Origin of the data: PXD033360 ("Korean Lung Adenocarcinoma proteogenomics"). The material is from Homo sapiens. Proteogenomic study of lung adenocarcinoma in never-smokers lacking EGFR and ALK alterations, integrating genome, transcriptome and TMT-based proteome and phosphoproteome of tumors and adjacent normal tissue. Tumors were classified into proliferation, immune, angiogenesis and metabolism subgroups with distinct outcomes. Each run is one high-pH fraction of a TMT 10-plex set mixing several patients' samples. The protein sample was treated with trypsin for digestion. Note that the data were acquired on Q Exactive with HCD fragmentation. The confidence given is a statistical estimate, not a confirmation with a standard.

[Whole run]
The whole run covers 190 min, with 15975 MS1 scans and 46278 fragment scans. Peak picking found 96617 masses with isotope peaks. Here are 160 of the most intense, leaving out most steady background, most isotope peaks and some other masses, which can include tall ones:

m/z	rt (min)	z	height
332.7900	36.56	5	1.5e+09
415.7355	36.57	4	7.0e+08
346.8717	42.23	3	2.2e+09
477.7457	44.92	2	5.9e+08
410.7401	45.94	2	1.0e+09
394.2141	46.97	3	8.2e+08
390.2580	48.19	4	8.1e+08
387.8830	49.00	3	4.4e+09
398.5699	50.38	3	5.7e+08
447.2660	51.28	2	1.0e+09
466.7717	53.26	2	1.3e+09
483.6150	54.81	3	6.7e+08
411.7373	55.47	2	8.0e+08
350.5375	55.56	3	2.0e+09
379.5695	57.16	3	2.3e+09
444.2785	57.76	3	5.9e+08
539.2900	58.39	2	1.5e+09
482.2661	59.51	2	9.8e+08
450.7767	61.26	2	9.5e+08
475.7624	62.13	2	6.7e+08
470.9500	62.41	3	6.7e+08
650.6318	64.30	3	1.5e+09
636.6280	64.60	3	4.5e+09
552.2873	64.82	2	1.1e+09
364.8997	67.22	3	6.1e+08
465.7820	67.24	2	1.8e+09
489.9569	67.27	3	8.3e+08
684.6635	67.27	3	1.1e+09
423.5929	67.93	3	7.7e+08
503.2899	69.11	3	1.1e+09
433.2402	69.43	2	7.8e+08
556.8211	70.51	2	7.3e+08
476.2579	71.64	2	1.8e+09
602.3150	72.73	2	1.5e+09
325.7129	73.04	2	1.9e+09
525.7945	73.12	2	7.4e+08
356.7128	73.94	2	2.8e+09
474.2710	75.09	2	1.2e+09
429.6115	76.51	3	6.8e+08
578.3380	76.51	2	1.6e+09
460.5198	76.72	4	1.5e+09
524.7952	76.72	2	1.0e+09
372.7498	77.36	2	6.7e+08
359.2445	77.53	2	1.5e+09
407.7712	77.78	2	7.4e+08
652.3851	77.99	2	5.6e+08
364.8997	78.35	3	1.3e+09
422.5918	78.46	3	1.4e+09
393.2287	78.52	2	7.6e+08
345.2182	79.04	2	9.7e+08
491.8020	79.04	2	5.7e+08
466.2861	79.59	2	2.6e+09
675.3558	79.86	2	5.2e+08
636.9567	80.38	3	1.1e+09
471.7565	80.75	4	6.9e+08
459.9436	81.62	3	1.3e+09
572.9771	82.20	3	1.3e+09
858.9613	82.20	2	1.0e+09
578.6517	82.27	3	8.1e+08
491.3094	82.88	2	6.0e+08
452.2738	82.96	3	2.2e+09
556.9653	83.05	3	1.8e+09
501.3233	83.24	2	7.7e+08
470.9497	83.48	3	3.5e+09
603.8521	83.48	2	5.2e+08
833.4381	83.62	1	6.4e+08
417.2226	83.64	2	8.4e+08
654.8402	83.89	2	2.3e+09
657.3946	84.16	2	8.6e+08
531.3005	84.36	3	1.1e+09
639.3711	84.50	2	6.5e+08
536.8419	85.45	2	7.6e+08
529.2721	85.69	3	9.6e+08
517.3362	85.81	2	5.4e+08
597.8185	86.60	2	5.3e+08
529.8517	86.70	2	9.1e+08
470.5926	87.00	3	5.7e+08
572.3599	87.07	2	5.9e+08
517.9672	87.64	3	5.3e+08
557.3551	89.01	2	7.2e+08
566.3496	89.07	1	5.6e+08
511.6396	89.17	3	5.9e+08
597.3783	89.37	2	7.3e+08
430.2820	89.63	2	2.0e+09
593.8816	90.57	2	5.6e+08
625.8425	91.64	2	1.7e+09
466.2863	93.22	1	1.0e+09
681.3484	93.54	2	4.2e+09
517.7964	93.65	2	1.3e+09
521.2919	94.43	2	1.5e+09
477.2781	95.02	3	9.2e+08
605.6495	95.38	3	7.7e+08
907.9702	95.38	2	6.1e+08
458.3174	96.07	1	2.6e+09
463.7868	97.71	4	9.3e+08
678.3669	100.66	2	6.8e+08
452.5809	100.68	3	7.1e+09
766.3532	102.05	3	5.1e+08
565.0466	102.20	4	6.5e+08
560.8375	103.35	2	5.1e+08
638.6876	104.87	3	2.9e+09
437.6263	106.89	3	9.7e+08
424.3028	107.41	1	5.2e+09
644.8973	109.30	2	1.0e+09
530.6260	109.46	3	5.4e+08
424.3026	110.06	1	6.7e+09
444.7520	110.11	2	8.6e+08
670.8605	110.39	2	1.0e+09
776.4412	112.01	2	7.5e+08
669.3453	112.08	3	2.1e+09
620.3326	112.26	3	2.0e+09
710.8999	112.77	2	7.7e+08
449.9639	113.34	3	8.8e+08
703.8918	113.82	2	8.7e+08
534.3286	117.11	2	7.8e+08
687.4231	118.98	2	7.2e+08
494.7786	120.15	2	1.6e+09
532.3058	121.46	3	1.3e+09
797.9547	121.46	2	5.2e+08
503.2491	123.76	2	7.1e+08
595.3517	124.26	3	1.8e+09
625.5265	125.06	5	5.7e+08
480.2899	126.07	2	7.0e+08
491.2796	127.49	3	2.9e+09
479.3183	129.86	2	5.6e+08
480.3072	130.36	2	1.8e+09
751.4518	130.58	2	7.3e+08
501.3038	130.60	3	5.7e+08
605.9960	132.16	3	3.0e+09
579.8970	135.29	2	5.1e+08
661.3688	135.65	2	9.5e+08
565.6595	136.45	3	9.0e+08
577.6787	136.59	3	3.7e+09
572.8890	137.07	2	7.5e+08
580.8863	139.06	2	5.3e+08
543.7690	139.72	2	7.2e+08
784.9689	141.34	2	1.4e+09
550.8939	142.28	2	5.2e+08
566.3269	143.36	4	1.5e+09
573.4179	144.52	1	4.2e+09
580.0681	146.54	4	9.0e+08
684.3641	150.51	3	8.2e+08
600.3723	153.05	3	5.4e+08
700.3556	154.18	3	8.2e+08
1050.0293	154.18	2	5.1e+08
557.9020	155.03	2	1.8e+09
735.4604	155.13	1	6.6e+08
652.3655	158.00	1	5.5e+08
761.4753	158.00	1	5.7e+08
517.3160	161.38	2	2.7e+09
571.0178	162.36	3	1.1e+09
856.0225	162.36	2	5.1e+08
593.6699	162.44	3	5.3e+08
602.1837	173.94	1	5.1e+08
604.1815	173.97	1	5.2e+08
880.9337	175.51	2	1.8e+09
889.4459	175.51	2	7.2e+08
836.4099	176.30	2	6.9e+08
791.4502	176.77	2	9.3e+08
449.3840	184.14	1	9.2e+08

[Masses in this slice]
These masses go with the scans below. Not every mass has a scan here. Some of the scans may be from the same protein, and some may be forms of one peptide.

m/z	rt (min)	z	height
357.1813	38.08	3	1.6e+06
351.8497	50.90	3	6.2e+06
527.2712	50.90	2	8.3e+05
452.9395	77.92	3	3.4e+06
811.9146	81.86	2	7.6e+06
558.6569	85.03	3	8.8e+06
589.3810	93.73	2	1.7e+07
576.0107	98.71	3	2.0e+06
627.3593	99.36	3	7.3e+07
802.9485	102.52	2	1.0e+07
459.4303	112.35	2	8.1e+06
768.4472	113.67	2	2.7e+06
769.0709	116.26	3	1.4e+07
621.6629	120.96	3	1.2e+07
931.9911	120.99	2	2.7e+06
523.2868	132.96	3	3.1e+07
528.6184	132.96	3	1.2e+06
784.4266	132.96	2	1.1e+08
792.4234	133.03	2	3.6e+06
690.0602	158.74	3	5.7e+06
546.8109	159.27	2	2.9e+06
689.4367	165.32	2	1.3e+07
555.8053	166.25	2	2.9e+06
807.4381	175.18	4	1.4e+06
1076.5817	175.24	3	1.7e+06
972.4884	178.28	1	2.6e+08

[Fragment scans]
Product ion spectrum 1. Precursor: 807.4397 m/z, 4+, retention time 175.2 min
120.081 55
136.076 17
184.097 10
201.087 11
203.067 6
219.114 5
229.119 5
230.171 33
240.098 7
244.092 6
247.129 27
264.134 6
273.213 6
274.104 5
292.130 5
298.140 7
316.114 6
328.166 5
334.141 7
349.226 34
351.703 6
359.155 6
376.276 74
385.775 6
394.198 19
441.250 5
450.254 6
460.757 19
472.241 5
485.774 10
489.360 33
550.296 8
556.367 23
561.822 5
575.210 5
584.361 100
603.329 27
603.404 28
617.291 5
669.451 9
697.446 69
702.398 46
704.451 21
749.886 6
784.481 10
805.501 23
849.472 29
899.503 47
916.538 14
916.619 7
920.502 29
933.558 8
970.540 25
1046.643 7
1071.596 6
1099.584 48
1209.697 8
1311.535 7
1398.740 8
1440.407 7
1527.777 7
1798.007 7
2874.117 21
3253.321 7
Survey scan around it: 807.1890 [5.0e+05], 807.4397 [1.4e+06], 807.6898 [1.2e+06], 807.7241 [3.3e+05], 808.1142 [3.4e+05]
Fragment annotation:
376.276 → y1 +K(+229.16)
489.360 → y2 +I
603.404 → y3 +N
704.451 → y4 +T
805.501 → y5 +T
933.558 → y6 +Q
1046.643 → y7 +L
1209.697 → y8 +Y
584.361 → b4
697.446 → b5 +I
784.481 → b6 +S
899.503 → b7 +D
970.540 → b8 +A
1099.584 → b9 +E
1398.740 → b12 +LDA
916.538 → y6-NH3
1527.777 → b13-H2O
556.367 → a4
669.451 → a5
1071.596 → a9
201.087 → int(AE)
203.067 → int(SD)
219.114 → int(AF)
229.119 → int(LD)
264.134 → int(QY-CO)
274.104 → int(SDA)
292.130 → int(QY)
316.114 → int(DAE)
334.141 → int(DAF)
359.155 → int(TEQ)
472.241 → int(LTEQ)
120.081 → Imm-F
136.076 → Imm-Y
230.171 → whole tag
Peptide matches:
#1 (+229.16)-SGPLISDAELDAFLTEQYLQTTNIK(+229.16) picked at isotope +1, 99%
From: Zinc finger FYVE domain-containing protein 16 (ZFYVE16, Q7Z3T8)

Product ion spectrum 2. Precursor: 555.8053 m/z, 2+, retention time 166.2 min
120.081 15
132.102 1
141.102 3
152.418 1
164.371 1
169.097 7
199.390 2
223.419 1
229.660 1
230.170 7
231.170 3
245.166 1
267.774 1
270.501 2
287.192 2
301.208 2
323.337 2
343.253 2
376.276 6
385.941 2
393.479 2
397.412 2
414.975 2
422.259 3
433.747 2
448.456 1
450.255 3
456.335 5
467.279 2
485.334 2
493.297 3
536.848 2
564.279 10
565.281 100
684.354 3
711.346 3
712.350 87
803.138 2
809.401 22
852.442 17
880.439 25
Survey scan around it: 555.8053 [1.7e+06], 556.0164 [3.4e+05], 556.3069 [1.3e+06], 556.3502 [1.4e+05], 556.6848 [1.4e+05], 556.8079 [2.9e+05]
Fragment annotation:
132.102 → y1 +L
231.170 → y2 +V
287.192 → b1 +(+229.16)-G
450.255 → b2 +Y
565.281 → b3 +D
712.350 → b4 +F
809.401 → b5 +P
880.439 → b6 +A
422.259 → a2
684.354 → a4
852.442 → a6
141.102 → int(PA-CO)
169.097 → int(PA)
120.081 → Imm-F
230.170 → whole tag
Peptide matches:
#1 (+229.16)-GYDFPAVL, 99%
From: EH domain-containing protein 2 (EHD2, Q9NZN4)

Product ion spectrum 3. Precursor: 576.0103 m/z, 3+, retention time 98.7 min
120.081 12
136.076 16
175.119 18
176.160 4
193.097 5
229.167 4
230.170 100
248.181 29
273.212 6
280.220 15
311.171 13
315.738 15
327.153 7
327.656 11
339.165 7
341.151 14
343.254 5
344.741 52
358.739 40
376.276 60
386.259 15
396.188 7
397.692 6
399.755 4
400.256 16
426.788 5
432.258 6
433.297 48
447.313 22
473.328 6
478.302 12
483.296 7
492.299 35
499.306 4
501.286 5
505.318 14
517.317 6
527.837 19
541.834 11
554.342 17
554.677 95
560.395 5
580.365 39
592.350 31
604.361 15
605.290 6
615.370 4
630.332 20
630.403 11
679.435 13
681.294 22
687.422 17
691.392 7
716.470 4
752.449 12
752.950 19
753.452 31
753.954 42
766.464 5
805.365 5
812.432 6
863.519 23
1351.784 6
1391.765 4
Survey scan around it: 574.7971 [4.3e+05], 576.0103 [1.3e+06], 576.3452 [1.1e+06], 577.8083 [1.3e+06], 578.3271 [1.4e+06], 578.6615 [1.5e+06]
Fragment annotation:
376.276 → y1 +K(+229.16)
433.297 → y2 +G
580.365 → y3 +F
679.435 → y4 +V
766.464 → y5 +S
716.470 → b2 +(+229.16)-K(+229.16)E
358.739 → b2²⁺
432.258 → b3²⁺ +M(+15.99)
554.677 → prec-CH4SO³⁺
120.081 → Imm-F
230.170 → whole tag
Peptide matches:
#1 (+229.16)-K(+229.16)EM(+15.99)PSVFGK(+229.16), 99%
From: EH domain-containing protein 2 (EHD2, Q9NZN4) (or a close relative)

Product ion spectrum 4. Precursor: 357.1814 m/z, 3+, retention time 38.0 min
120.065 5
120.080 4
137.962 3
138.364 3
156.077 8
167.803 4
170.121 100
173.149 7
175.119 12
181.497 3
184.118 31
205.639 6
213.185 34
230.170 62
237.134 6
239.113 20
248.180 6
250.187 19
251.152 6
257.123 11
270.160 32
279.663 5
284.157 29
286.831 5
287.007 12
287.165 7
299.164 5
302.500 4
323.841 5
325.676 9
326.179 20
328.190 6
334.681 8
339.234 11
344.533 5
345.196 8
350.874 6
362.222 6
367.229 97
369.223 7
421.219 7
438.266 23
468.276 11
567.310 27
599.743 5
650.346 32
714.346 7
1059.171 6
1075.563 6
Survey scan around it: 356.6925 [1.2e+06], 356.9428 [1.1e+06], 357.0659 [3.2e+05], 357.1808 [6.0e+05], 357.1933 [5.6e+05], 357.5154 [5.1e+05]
Fragment annotation:
120.065 → y1 +T
257.123 → y2 +H
367.229 → b1 +(+229.16)-H
184.118 → b1²⁺
438.266 → b2 +A
567.310 → b3 +E
284.157 → b3²⁺
714.346 → b4 +M(+15.99)
239.113 → y2-H2O
650.346 → b4-CH4SO
339.234 → a1
230.170 → whole tag
Peptide matches:
#1 (+229.16)-HAEM(+15.99)VHT, 99%
From: Adenylyl cyclase-associated protein 1 (CAP1, Q01518)

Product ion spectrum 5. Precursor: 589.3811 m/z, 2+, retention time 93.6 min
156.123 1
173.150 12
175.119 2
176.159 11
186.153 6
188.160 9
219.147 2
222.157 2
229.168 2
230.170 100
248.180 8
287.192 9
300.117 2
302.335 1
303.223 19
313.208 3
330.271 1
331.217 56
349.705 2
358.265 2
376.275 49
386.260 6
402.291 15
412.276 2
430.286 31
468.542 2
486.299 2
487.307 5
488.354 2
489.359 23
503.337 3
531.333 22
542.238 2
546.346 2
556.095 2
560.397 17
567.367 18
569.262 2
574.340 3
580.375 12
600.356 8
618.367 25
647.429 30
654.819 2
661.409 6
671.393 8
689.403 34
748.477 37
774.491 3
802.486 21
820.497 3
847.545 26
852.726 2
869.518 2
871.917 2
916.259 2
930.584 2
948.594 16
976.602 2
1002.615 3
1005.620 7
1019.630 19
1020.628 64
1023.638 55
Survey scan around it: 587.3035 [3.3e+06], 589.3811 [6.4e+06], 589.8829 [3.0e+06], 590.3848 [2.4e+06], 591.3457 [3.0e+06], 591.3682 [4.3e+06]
Fragment annotation:
376.275 → y1 +K(+229.16)
489.359 → y2 +L
560.397 → y3 +A
647.429 → y4 +S
748.477 → y5 +T
847.545 → y6 +V
331.217 → b1 +(+229.16)-T
430.286 → b2 +V
531.333 → b3 +T
618.367 → b4 +S
689.403 → b5 +A
802.486 → b6 +L
358.265 → y1-H2O
412.276 → b2-H2O
600.356 → b4-H2O
671.393 → b5-H2O
303.223 → a1
402.291 → a2
503.337 → a3
661.409 → a5
774.491 → a6
580.375 → prec-H2O²⁺
230.170 → whole tag
Peptide matches:
#1 (+229.16)-TVTSALK(+229.16), 99%
From: EH domain-containing protein 2 (EHD2, Q9NZN4)

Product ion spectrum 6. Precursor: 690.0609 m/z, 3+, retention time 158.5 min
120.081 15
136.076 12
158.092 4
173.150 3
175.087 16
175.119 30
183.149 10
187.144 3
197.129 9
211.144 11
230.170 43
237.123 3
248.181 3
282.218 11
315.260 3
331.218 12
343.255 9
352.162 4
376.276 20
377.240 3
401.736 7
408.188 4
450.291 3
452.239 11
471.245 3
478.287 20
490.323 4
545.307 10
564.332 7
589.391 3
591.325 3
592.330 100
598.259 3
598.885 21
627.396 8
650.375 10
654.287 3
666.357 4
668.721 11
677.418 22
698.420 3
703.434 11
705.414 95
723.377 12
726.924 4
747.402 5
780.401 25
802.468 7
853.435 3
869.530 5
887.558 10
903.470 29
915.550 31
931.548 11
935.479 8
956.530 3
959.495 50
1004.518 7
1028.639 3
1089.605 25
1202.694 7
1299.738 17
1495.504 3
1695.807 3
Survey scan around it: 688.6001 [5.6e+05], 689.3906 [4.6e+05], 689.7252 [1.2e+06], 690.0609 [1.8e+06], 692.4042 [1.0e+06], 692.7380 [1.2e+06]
Fragment annotation: no ion series assigned
Peptide matches: not identified

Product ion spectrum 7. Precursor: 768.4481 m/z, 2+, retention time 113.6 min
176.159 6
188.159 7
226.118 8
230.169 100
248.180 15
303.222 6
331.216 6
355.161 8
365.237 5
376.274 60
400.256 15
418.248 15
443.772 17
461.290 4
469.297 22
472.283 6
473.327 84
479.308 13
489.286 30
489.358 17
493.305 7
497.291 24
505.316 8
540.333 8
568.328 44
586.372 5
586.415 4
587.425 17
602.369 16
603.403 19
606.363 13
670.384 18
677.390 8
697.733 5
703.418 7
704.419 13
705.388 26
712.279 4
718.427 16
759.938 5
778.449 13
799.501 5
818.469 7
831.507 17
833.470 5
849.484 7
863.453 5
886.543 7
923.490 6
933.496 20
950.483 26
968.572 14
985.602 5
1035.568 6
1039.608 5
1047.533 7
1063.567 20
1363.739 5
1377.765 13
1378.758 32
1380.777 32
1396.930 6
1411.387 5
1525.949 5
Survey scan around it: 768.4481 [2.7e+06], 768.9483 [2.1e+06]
Fragment annotation:
376.274 → y1 +K(+229.16)
473.327 → y2 +P
586.415 → y3 +L
833.470 → y5 +C(+57.02)S
331.216 → b1 +(+229.16)-T
418.248 → b2 +S
489.286 → b3 +A
602.369 → b4 +L
703.418 → b5 +T
863.453 → b6 +C(+57.02)
950.483 → b7 +S
1063.567 → b8 +L
303.222 → a1
461.290 → a3
1035.568 → a8
759.938 → prec-NH3²⁺
230.169 → whole tag
Peptide matches:
#1 (+229.16)-TSALTC(+57.02)SLPK(+229.16), 99%
From: Zinc finger FYVE domain-containing protein 16 (ZFYVE16, Q7Z3T8)

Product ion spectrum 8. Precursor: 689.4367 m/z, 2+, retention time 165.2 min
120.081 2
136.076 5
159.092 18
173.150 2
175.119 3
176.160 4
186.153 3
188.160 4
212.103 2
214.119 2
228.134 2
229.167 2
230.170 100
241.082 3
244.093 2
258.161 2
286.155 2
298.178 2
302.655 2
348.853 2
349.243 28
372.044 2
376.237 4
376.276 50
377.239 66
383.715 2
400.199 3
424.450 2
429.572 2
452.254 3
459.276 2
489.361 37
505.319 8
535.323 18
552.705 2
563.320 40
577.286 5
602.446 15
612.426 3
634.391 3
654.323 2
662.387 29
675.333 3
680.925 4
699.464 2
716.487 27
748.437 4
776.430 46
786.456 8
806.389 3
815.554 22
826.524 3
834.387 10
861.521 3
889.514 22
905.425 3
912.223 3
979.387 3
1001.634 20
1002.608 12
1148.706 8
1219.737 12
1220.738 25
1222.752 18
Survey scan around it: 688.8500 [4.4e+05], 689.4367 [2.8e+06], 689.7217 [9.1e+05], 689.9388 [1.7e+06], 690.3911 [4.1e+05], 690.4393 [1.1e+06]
Fragment annotation:
376.276 → y1 +K(+229.16)
489.361 → y2 +L
602.446 → y3 +I
716.487 → y4 +N
815.554 → y5 +V
1001.634 → y6 +W
377.239 → b1 +(+229.16)-F
563.320 → b2 +W
662.387 → b3 +V
776.430 → b4 +N
889.514 → b5 +I
699.464 → y4-NH3
349.243 → a1
535.323 → a2
634.391 → a3
748.437 → a4
861.521 → a5
680.925 → prec-NH3²⁺
214.119 → int(VN)
228.134 → int(NI)
258.161 → int(WV-CO)
286.155 → int(WV)
400.199 → int(WVN)
120.081 → Imm-F
159.092 → Imm-W
230.170 → whole tag
Peptide matches:
#1 (+229.16)-FWVNILK(+229.16), 99%
From: Plexin-B2 (PLXNB2, O15031) (or a close relative)

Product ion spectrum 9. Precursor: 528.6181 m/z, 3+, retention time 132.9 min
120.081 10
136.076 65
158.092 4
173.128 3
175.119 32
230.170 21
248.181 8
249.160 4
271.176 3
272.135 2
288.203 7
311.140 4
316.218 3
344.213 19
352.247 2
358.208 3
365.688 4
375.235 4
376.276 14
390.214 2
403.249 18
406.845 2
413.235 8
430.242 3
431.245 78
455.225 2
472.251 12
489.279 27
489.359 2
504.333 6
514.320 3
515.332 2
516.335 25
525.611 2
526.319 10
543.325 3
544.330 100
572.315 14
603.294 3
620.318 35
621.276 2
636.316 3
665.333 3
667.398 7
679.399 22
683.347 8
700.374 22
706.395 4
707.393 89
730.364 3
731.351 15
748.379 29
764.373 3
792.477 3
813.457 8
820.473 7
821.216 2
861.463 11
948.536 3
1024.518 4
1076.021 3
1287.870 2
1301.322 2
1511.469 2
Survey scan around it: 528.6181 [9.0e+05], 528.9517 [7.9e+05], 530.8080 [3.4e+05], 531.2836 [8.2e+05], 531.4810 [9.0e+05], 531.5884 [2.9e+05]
Fragment annotation:
175.119 → y1 +R
288.203 → y2 +L
375.235 → y3 +S
489.279 → y4 +N
636.316 → y5 +M(+15.99)
764.373 → y6 +Q
344.213 → b1 +(+229.16)-N
431.245 → b2 +S
544.330 → b3 +L
707.393 → b4 +Y
820.473 → b5 +L
948.536 → b6 +Q
158.092 → y1-NH3
271.176 → y2-NH3
358.208 → y3-NH3
472.251 → y4-NH3
572.315 → y5-CH4SO
700.374 → y6-CH4SO
813.457 → y7-CH4SO
413.235 → b2-H2O
526.319 → b3-H2O
316.218 → a1
403.249 → a2
516.335 → a3
679.399 → a4
792.477 → a5
136.076 → Imm-Y
230.170 → whole tag
Peptide matches:
#1 (+229.16)-NSLYLQM(+15.99)NSLR, 99%
From: Immunoglobulin heavy variable 3-43D (IGHV3-43D, P0DP04) (or a close relative)

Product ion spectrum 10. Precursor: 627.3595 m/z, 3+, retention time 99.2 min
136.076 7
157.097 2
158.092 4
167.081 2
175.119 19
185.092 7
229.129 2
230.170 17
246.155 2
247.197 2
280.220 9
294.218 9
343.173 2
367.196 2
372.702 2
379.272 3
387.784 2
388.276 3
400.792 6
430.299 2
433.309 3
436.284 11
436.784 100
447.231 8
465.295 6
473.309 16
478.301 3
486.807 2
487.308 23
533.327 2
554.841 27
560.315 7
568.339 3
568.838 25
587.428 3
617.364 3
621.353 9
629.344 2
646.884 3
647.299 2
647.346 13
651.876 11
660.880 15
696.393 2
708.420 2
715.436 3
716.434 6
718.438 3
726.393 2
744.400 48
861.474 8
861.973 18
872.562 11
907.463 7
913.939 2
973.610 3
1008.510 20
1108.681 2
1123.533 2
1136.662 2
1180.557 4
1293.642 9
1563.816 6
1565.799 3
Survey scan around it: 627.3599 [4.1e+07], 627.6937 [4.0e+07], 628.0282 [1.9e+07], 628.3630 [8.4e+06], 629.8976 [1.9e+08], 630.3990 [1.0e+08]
Fragment annotation:
175.119 → y1 +R
246.155 → y2 +A
447.231 → y4 +SN
560.315 → y5 +I
647.346 → y6 +S
744.400 → y7 +P
372.702 → y7²⁺
907.463 → y8 +Y
1008.510 → y9 +T
1123.533 → y10 +D
1180.557 → y11 +G
1293.642 → y12 +L
587.428 → b1 +(+229.16)-K(+229.16)
294.218 → b1²⁺
379.272 → b3²⁺ +LG
872.562 → b4 +D
436.784 → b4²⁺
973.610 → b5 +T
487.308 → b5²⁺
1136.662 → b6 +Y
568.838 → b6²⁺
617.364 → b7²⁺ +P
660.880 → b8²⁺ +S
158.092 → y1-NH3
229.129 → y2-NH3
343.173 → y3-NH3
726.393 → y7-H2O
478.301 → b5-H2O²⁺
651.876 → b8-H2O²⁺
708.420 → b9-H2O²⁺
1108.681 → a6
621.353 → prec-H2O³⁺
157.097 → int(PS-CO)
167.081 → int(PS-H2O)
185.092 → int(PS)
136.076 → Imm-Y
230.170 → whole tag
Peptide matches:
#1 (+229.16)-K(+229.16)LGDTYPSISNAR, 99%
From: Aminopeptidase B (RNPEP, Q9H4A4)

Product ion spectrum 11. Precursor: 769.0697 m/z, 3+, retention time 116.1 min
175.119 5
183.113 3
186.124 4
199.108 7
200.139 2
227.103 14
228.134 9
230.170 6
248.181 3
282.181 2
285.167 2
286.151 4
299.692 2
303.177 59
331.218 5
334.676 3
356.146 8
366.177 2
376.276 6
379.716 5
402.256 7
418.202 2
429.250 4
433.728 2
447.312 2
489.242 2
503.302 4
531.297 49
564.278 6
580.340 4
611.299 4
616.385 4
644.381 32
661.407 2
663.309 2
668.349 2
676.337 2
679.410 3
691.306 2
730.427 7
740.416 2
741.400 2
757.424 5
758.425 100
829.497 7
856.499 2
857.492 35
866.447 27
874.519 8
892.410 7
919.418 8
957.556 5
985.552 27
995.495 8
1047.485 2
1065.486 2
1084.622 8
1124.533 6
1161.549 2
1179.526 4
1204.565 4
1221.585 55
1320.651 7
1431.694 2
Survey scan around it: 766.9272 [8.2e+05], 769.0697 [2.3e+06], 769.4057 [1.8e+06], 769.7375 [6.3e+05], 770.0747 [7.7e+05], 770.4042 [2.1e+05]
Fragment annotation:
175.119 → y1 +R
303.177 → y2 +Q
418.202 → y3 +D
668.349 → y5 +HL
334.676 → y5²⁺
866.447 → y7 +PT
433.728 → y7²⁺
995.495 → y8 +E
1124.533 → y9 +E
1221.585 → y10 +P
611.299 → y10²⁺
1320.651 → y11 +V
331.218 → b1 +(+229.16)-T
402.256 → b2 +A
531.297 → b3 +E
644.381 → b4 +L
758.425 → b5 +N
857.492 → b6 +V
985.552 → b7 +Q
1084.622 → b8 +V
285.167 → y2-H2O
286.151 → y2-NH3
489.242 → y8-H2O²⁺
1204.565 → y10-NH3
1431.694 → y12-NH3
740.416 → b5-H2O
741.400 → b5-NH3
503.302 → a3
616.385 → a4
730.427 → a5
829.497 → a6
957.556 → a7
199.108 → int(PT)
200.139 → int(LN-CO)
227.103 → int(PE)
228.134 → int(LN)
356.146 → int(PEE)
366.177 → int(HLD)
564.278 → int(PTHLD)
691.306 → int(PEEPTH)
230.170 → whole tag
Peptide matches:
#1 (+229.16)-TAELNVQVPEEPTHLDQR, 98%
From: Transport and Golgi organization protein 1 homolog (MIA3, Q5JRA6)

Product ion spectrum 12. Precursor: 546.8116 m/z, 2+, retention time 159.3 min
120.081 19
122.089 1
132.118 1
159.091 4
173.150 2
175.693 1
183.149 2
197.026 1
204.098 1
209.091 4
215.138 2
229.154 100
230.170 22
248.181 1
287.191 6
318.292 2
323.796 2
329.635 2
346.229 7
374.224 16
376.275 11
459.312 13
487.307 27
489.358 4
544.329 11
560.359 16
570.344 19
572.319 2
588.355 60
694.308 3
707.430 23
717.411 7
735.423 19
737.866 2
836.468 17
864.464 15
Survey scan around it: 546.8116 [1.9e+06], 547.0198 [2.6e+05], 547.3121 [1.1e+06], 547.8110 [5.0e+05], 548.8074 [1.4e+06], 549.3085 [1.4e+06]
Fragment annotation:
229.154 → y2 +PL
287.191 → b1 +(+229.16)-G
374.224 → b2 +S
487.307 → b3 +L
588.355 → b4 +T
735.423 → b5 +F
864.464 → b6 +E
570.344 → b4-H2O
717.411 → b5-H2O
346.229 → a2
459.312 → a3
560.359 → a4
707.430 → a5
836.468 → a6
215.138 → int(LT)
120.081 → Imm-F
230.170 → whole tag
Peptide matches:
#1 (+229.16)-GSLTFEPL, 99%
From: Xaa-Pro aminopeptidase 1 (XPNPEP1, Q9NQW7)

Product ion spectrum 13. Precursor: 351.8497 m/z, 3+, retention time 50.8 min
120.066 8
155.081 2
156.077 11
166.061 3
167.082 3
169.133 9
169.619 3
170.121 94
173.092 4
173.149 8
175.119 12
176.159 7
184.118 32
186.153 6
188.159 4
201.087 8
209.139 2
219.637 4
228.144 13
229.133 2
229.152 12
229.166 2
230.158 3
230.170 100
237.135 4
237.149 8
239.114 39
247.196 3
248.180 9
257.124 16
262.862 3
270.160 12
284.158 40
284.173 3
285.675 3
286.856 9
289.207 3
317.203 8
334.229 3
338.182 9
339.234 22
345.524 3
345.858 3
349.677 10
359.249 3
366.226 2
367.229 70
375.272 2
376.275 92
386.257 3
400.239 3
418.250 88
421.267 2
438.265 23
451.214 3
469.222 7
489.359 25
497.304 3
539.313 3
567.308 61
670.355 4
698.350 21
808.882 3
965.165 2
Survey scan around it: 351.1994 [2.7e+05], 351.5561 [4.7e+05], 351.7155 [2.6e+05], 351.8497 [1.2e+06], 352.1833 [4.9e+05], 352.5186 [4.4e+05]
Relative to scan 4, this peptide measures about 16.00 Da lighter. The peaks in common include that scan's b1, b1²⁺, b2, b3, b3²⁺, y1 and y2. Shifted by that mass: scan 4's b4 to 698.350.
Fragment annotation:
120.066 → y1 +T
257.124 → y2 +H
367.229 → b1 +(+229.16)-H
184.118 → b1²⁺
438.265 → b2 +A
219.637 → b2²⁺
567.308 → b3 +E
284.158 → b3²⁺
698.350 → b4 +M
349.677 → b4²⁺
239.114 → y2-H2O
338.182 → y3-H2O
469.222 → y4-H2O
339.234 → a1
539.313 → a3
670.355 → a4
230.170 → whole tag
Peptide matches:
#1 (+229.16)-HAEMVHT, 95%
From: Adenylyl cyclase-associated protein 1 (CAP1, Q01518)

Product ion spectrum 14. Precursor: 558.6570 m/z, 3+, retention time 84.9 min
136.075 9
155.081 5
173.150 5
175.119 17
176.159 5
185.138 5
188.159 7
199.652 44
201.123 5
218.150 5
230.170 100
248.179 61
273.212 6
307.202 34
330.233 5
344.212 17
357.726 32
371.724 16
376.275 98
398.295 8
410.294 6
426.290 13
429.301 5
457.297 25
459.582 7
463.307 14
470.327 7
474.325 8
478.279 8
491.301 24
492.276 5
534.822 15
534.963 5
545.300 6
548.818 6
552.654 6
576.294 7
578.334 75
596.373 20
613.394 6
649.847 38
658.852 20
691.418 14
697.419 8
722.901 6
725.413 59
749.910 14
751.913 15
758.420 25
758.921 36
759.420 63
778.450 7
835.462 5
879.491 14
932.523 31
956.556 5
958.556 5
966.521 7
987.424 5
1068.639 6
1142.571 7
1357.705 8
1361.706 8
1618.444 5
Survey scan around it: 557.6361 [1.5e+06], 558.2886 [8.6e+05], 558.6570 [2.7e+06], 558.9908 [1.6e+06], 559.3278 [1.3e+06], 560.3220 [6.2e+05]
Fragment annotation:
376.275 → y1 +K(+229.16)
491.301 → y2 +D
578.334 → y3 +S
691.418 → y4 +I
778.450 → y5 +S
932.523 → y7 +PG
344.212 → b1 +(+229.16)-N
457.297 → b2 +L
613.394 → b3 +R
307.202 → b3²⁺
371.724 → b4²⁺ +E
492.276 → b7²⁺ +PGS
548.818 → b8²⁺ +I
649.847 → b10²⁺ +SD
596.373 → b3-NH3
725.413 → b4-NH3
879.491 → b6-NH3
966.521 → b7-NH3
429.301 → a2
552.654 → prec-H2O³⁺
155.081 → int(PG)
201.123 → int(SI)
230.170 → whole tag
Peptide matches:
#1 (+229.16)-NLREPGSISDK(+229.16), 99%
From: Hephaestin (HEPH, Q9BQS7)

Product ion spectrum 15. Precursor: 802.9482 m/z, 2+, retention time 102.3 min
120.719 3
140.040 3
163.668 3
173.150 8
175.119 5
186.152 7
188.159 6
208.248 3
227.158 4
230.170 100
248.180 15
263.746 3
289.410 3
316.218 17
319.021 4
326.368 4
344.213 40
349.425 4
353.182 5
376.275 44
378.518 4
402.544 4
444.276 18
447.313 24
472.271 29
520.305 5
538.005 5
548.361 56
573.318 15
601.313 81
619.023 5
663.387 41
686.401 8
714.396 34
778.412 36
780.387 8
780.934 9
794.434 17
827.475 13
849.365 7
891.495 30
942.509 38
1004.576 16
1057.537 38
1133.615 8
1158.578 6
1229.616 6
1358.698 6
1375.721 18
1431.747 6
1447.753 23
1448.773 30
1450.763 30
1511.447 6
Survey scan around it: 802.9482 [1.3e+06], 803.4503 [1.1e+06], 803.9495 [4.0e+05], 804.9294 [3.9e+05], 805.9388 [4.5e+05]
Fragment annotation:
376.275 → y1 +K(+229.16)
447.313 → y2 +A
548.361 → y3 +T
663.387 → y4 +D
778.412 → y5 +D
891.495 → y6 +L
1004.576 → y7 +I
1133.615 → y8 +E
344.213 → b1 +(+229.16)-N
472.271 → b2 +Q
601.313 → b3 +E
714.396 → b4 +I
827.475 → b5 +L
942.509 → b6 +D
1057.537 → b7 +D
1158.578 → b8 +T
1229.616 → b9 +A
316.218 → a1
444.276 → a2
573.318 → a3
686.401 → a4
794.434 → prec-NH3²⁺
230.170 → whole tag
Peptide matches:
#1 (+229.16)-NQEILDDTAK(+229.16), 99%
From: Transport and Golgi organization protein 1 homolog (MIA3, Q5JRA6)

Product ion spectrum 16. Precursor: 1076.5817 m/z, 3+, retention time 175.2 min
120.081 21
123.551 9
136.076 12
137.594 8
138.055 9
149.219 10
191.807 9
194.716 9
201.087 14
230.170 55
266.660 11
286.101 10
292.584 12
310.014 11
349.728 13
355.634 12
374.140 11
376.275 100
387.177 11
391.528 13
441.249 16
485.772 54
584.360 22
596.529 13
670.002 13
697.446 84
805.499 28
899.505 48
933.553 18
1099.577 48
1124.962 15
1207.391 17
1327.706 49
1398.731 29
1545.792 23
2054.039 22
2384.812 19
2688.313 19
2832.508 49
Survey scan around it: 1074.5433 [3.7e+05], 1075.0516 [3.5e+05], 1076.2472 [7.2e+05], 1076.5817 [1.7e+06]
Fragment annotation:
376.275 → y1 +K(+229.16)
805.499 → y5
933.553 → y6 +Q
584.360 → b4
697.446 → b5 +I
899.505 → b7 +SD
1099.577 → b9 +AE
1327.706 → b11 +LD
1398.731 → b12 +A
1545.792 → b13 +F
201.087 → int(AE)
120.081 → Imm-F
136.076 → Imm-Y
230.170 → whole tag
Peptide matches:
#1 (+229.16)-SGPLISDAELDAFLTEQYLQTTNIK(+229.16) picked at isotope +2, 90%
From: Zinc finger FYVE domain-containing protein 16 (ZFYVE16, Q7Z3T8)

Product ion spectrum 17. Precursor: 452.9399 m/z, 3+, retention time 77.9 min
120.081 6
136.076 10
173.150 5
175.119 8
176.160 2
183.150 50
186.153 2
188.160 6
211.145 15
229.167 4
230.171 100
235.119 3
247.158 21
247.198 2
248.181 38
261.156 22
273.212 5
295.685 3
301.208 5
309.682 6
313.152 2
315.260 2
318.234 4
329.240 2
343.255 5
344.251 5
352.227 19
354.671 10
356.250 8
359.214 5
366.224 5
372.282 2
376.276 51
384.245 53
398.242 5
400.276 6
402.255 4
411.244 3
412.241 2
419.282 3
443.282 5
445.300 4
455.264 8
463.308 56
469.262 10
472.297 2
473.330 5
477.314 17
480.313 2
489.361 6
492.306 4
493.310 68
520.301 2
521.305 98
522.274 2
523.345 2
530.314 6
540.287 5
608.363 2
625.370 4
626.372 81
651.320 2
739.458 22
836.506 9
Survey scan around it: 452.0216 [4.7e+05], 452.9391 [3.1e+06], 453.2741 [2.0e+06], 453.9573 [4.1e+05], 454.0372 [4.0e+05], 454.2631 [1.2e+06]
Fragment annotation:
376.276 → y1 +K(+229.16)
463.308 → y2 +S
626.372 → y3 +Y
739.458 → y4 +L
836.506 → y5 +P
384.245 → b2 +(+229.16)-PG
521.305 → b3 +H
261.156 → b3²⁺
309.682 → b4²⁺ +P
366.224 → b5²⁺ +L
445.300 → y2-H2O
608.363 → y3-H2O
356.250 → a2
493.310 → a3
183.150 → int(PL-CO)
211.145 → int(PL)
235.119 → int(HP)
136.076 → Imm-Y
230.171 → whole tag
Peptide matches:
#1 (+229.16)-PGHPLYSK(+229.16), 99%
From: SH3 domain-containing protein 19 (SH3D19, Q5HYK7)

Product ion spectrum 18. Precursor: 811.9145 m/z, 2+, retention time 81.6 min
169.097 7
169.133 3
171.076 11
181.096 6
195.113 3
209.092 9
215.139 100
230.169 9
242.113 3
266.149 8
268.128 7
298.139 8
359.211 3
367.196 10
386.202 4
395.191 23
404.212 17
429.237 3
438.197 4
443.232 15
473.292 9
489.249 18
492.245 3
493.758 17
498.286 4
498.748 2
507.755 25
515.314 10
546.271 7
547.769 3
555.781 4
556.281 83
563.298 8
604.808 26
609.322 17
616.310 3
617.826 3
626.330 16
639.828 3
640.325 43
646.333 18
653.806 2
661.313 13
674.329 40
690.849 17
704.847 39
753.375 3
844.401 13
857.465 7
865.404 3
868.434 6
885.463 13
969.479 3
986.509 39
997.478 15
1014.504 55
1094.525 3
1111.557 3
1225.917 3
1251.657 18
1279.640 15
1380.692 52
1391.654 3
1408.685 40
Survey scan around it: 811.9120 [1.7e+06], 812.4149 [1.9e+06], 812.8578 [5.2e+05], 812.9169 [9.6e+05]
Fragment annotation:
215.139 → y2 +PV
609.322 → y6
359.211 → b1 +(+229.16)-E
515.314 → b2 +R
885.463 → b6
443.232 → b6²⁺
1014.504 → b7 +E
507.755 → b7²⁺
1111.557 → b8 +P
556.281 → b8²⁺
604.808 → b9²⁺ +P
1279.640 → b10 +A
640.325 → b10²⁺
1408.685 → b11 +E
704.847 → b11²⁺
753.375 → b12²⁺ +P
498.286 → b2-NH3
868.434 → b6-NH3
997.478 → b7-NH3
498.748 → b7-H2O²⁺
1094.525 → b8-NH3
547.769 → b8-NH3²⁺
1391.654 → b11-NH3
857.465 → a6
986.509 → a7
1251.657 → a10
1380.692 → a11
169.097 → int(PA)
195.113 → int(PP)
242.113 → int(PGS)
266.149 → int(PPA)
298.139 → int(PAE)
395.191 → int(EPPA)
492.245 → int(PPAEP)
230.169 → whole tag
Peptide matches:
#1 (+229.16)-ERPGSEEPPAEPV, 99%
From: Aminopeptidase B (RNPEP, Q9H4A4)

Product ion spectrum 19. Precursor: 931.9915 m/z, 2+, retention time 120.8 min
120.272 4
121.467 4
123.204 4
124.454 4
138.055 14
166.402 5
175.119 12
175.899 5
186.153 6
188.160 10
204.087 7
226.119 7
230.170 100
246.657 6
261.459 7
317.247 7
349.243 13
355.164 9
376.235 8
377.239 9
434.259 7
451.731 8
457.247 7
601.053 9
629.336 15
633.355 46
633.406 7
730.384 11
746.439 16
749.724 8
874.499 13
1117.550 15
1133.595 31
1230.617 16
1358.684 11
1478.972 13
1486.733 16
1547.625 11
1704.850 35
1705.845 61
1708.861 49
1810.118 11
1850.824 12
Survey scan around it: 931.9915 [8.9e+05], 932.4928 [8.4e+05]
Fragment annotation:
175.119 → y1 +R
629.336 → y6
730.384 → y7 +T
1117.550 → y10 +QC(+57.02)V
1230.617 → y11 +L
1358.684 → y12 +Q
1486.733 → y14 +GA
377.239 → b1 +(+229.16)-F
434.259 → b2 +G
633.355 → b4 +AQ
746.439 → b5 +L
874.499 → b6 +Q
1133.595 → b8 +C(+57.02)V
457.247 → y4-H2O
349.243 → a1
230.170 → whole tag
Peptide matches:
#1 (+229.16)-FGAQLQC(+57.02)VTGPQATR, 99%
From: Plexin-B2 (PLXNB2, O15031)

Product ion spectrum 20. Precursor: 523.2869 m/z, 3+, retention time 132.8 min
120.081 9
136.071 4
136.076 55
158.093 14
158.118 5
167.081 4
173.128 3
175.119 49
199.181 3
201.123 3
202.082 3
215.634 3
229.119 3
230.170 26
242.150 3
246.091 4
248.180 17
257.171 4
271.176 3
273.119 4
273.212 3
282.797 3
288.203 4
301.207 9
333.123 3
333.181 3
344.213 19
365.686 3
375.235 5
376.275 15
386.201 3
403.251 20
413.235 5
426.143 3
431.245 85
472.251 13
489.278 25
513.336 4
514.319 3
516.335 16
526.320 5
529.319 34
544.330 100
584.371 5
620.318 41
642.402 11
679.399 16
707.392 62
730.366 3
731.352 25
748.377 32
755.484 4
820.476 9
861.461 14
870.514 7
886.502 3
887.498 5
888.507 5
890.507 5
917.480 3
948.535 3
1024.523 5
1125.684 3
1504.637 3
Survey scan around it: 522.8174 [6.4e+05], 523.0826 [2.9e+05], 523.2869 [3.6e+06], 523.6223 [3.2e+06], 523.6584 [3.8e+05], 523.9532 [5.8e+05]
Against scan 9, the neutral mass is about 15.99 Da lighter. The peaks in common include that scan's b3, b4, b5, b6, y1, y2, y3 and y4. Moved by the same mass: that scan's y5 to 620.318, y6 to 748.377.
Fragment annotation:
175.119 → y1 +R
288.203 → y2 +L
375.235 → y3 +S
489.278 → y4 +N
620.318 → y5 +M
748.377 → y6 +Q
861.461 → y7 +L
1024.523 → y8 +Y
344.213 → b1 +(+229.16)-N
431.245 → b2 +S
544.330 → b3 +L
707.392 → b4 +Y
820.476 → b5 +L
948.535 → b6 +Q
158.093 → y1-NH3
271.176 → y2-NH3
472.251 → y4-NH3
730.366 → y6-H2O
731.352 → y6-NH3
365.686 → y6-H2O²⁺
413.235 → b2-H2O
526.320 → b3-H2O
403.251 → a2
516.335 → a3
679.399 → a4
173.128 → int(SL-CO)
201.123 → int(SL)
202.082 → int(NS)
242.150 → int(LQ)
246.091 → int(MN)
333.123 → int(MNS)
136.076 → Imm-Y
230.170 → whole tag
Peptide matches:
#1 (+229.16)-NSLYLQMNSLR, 99%
From: Immunoglobulin heavy variable 3-43D (IGHV3-43D, P0DP04) (or a close relative)

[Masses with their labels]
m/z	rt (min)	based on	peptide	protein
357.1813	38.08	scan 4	(+229.16)-HAEM(+15.99)VHT	CAP1
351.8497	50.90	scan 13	(+229.16)-HAEMVHT	CAP1
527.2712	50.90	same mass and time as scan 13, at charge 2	(+229.16)-HAEMVHT	CAP1
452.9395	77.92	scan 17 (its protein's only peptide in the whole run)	(+229.16)-PGHPLYSK(+229.16)	SH3D19 (rests on one peptide)
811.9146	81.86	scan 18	(+229.16)-ERPGSEEPPAEPV	RNPEP
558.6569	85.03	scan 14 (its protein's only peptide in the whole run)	(+229.16)-NLREPGSISDK(+229.16)	HEPH (rests on one peptide)
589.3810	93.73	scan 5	(+229.16)-TVTSALK(+229.16)	EHD2
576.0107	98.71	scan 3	(+229.16)-K(+229.16)EM(+15.99)PSVFGK(+229.16)	EHD2 (or a close relative)
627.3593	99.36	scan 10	(+229.16)-K(+229.16)LGDTYPSISNAR	RNPEP
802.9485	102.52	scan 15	(+229.16)-NQEILDDTAK(+229.16)	MIA3
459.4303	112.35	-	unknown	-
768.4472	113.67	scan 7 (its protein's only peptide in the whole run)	(+229.16)-TSALTC(+57.02)SLPK(+229.16)	ZFYVE16 (rests on one peptide)
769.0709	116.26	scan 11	(+229.16)-TAELNVQVPEEPTHLDQR	MIA3
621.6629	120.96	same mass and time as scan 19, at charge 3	(+229.16)-FGAQLQC(+57.02)VTGPQATR	PLXNB2
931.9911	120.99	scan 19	(+229.16)-FGAQLQC(+57.02)VTGPQATR	PLXNB2
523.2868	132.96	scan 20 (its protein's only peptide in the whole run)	(+229.16)-NSLYLQMNSLR	IGHV3-43D (or a close relative) (rests on one peptide)
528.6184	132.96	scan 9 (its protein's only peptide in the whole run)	(+229.16)-NSLYLQM(+15.99)NSLR	IGHV3-43D (or a close relative) (rests on one peptide)
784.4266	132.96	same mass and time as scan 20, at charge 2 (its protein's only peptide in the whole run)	(+229.16)-NSLYLQMNSLR	IGHV3-43D (or a close relative) (rests on one peptide)
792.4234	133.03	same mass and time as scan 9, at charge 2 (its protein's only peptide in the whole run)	(+229.16)-NSLYLQM(+15.99)NSLR	IGHV3-43D (or a close relative) (rests on one peptide)
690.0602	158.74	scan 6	unknown	-
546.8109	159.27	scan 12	(+229.16)-GSLTFEPL	XPNPEP1
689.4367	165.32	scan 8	(+229.16)-FWVNILK(+229.16)	PLXNB2 (or a close relative)
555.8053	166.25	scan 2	(+229.16)-GYDFPAVL	EHD2
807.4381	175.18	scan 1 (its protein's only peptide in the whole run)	(+229.16)-SGPLISDAELDAFLTEQYLQTTNIK(+229.16) picked at isotope +1	ZFYVE16 (rests on one peptide)
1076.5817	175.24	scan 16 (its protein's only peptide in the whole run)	(+229.16)-SGPLISDAELDAFLTEQYLQTTNIK(+229.16) picked at isotope +2	ZFYVE16 (rests on one peptide)
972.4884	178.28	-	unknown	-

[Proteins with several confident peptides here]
- Scans 1, 7 and 16: 2 peptides of Zinc finger FYVE domain-containing protein 16 (ZFYVE16, Q7Z3T8). These scans cover residues 299-308 and 524-548 of its 1539 residues.
- Scans 2, 3 and 5: 3 peptides of EH domain-containing protein 2 (EHD2, Q9NZN4). These scans cover residues 20-26, 168-175 and 316-324 of its 543 residues. 1 of the peptides could also come from a close relative.
- Scans 8 and 19: 2 peptides of Plexin-B2 (PLXNB2, O15031). These scans cover residues 942-956 and 1688-1694 of its 1838 residues. 1 of the peptides could also come from a close relative.
- Scans 10 and 18: 2 peptides of Aminopeptidase B (RNPEP, Q9H4A4). These scans cover residues 96-108 and 555-567 of its 650 residues.
- Scans 11 and 15: 2 peptides of Transport and Golgi organization protein 1 homolog (MIA3, Q5JRA6). These scans cover residues 1071-1088 and 1275-1284 of its 1907 residues.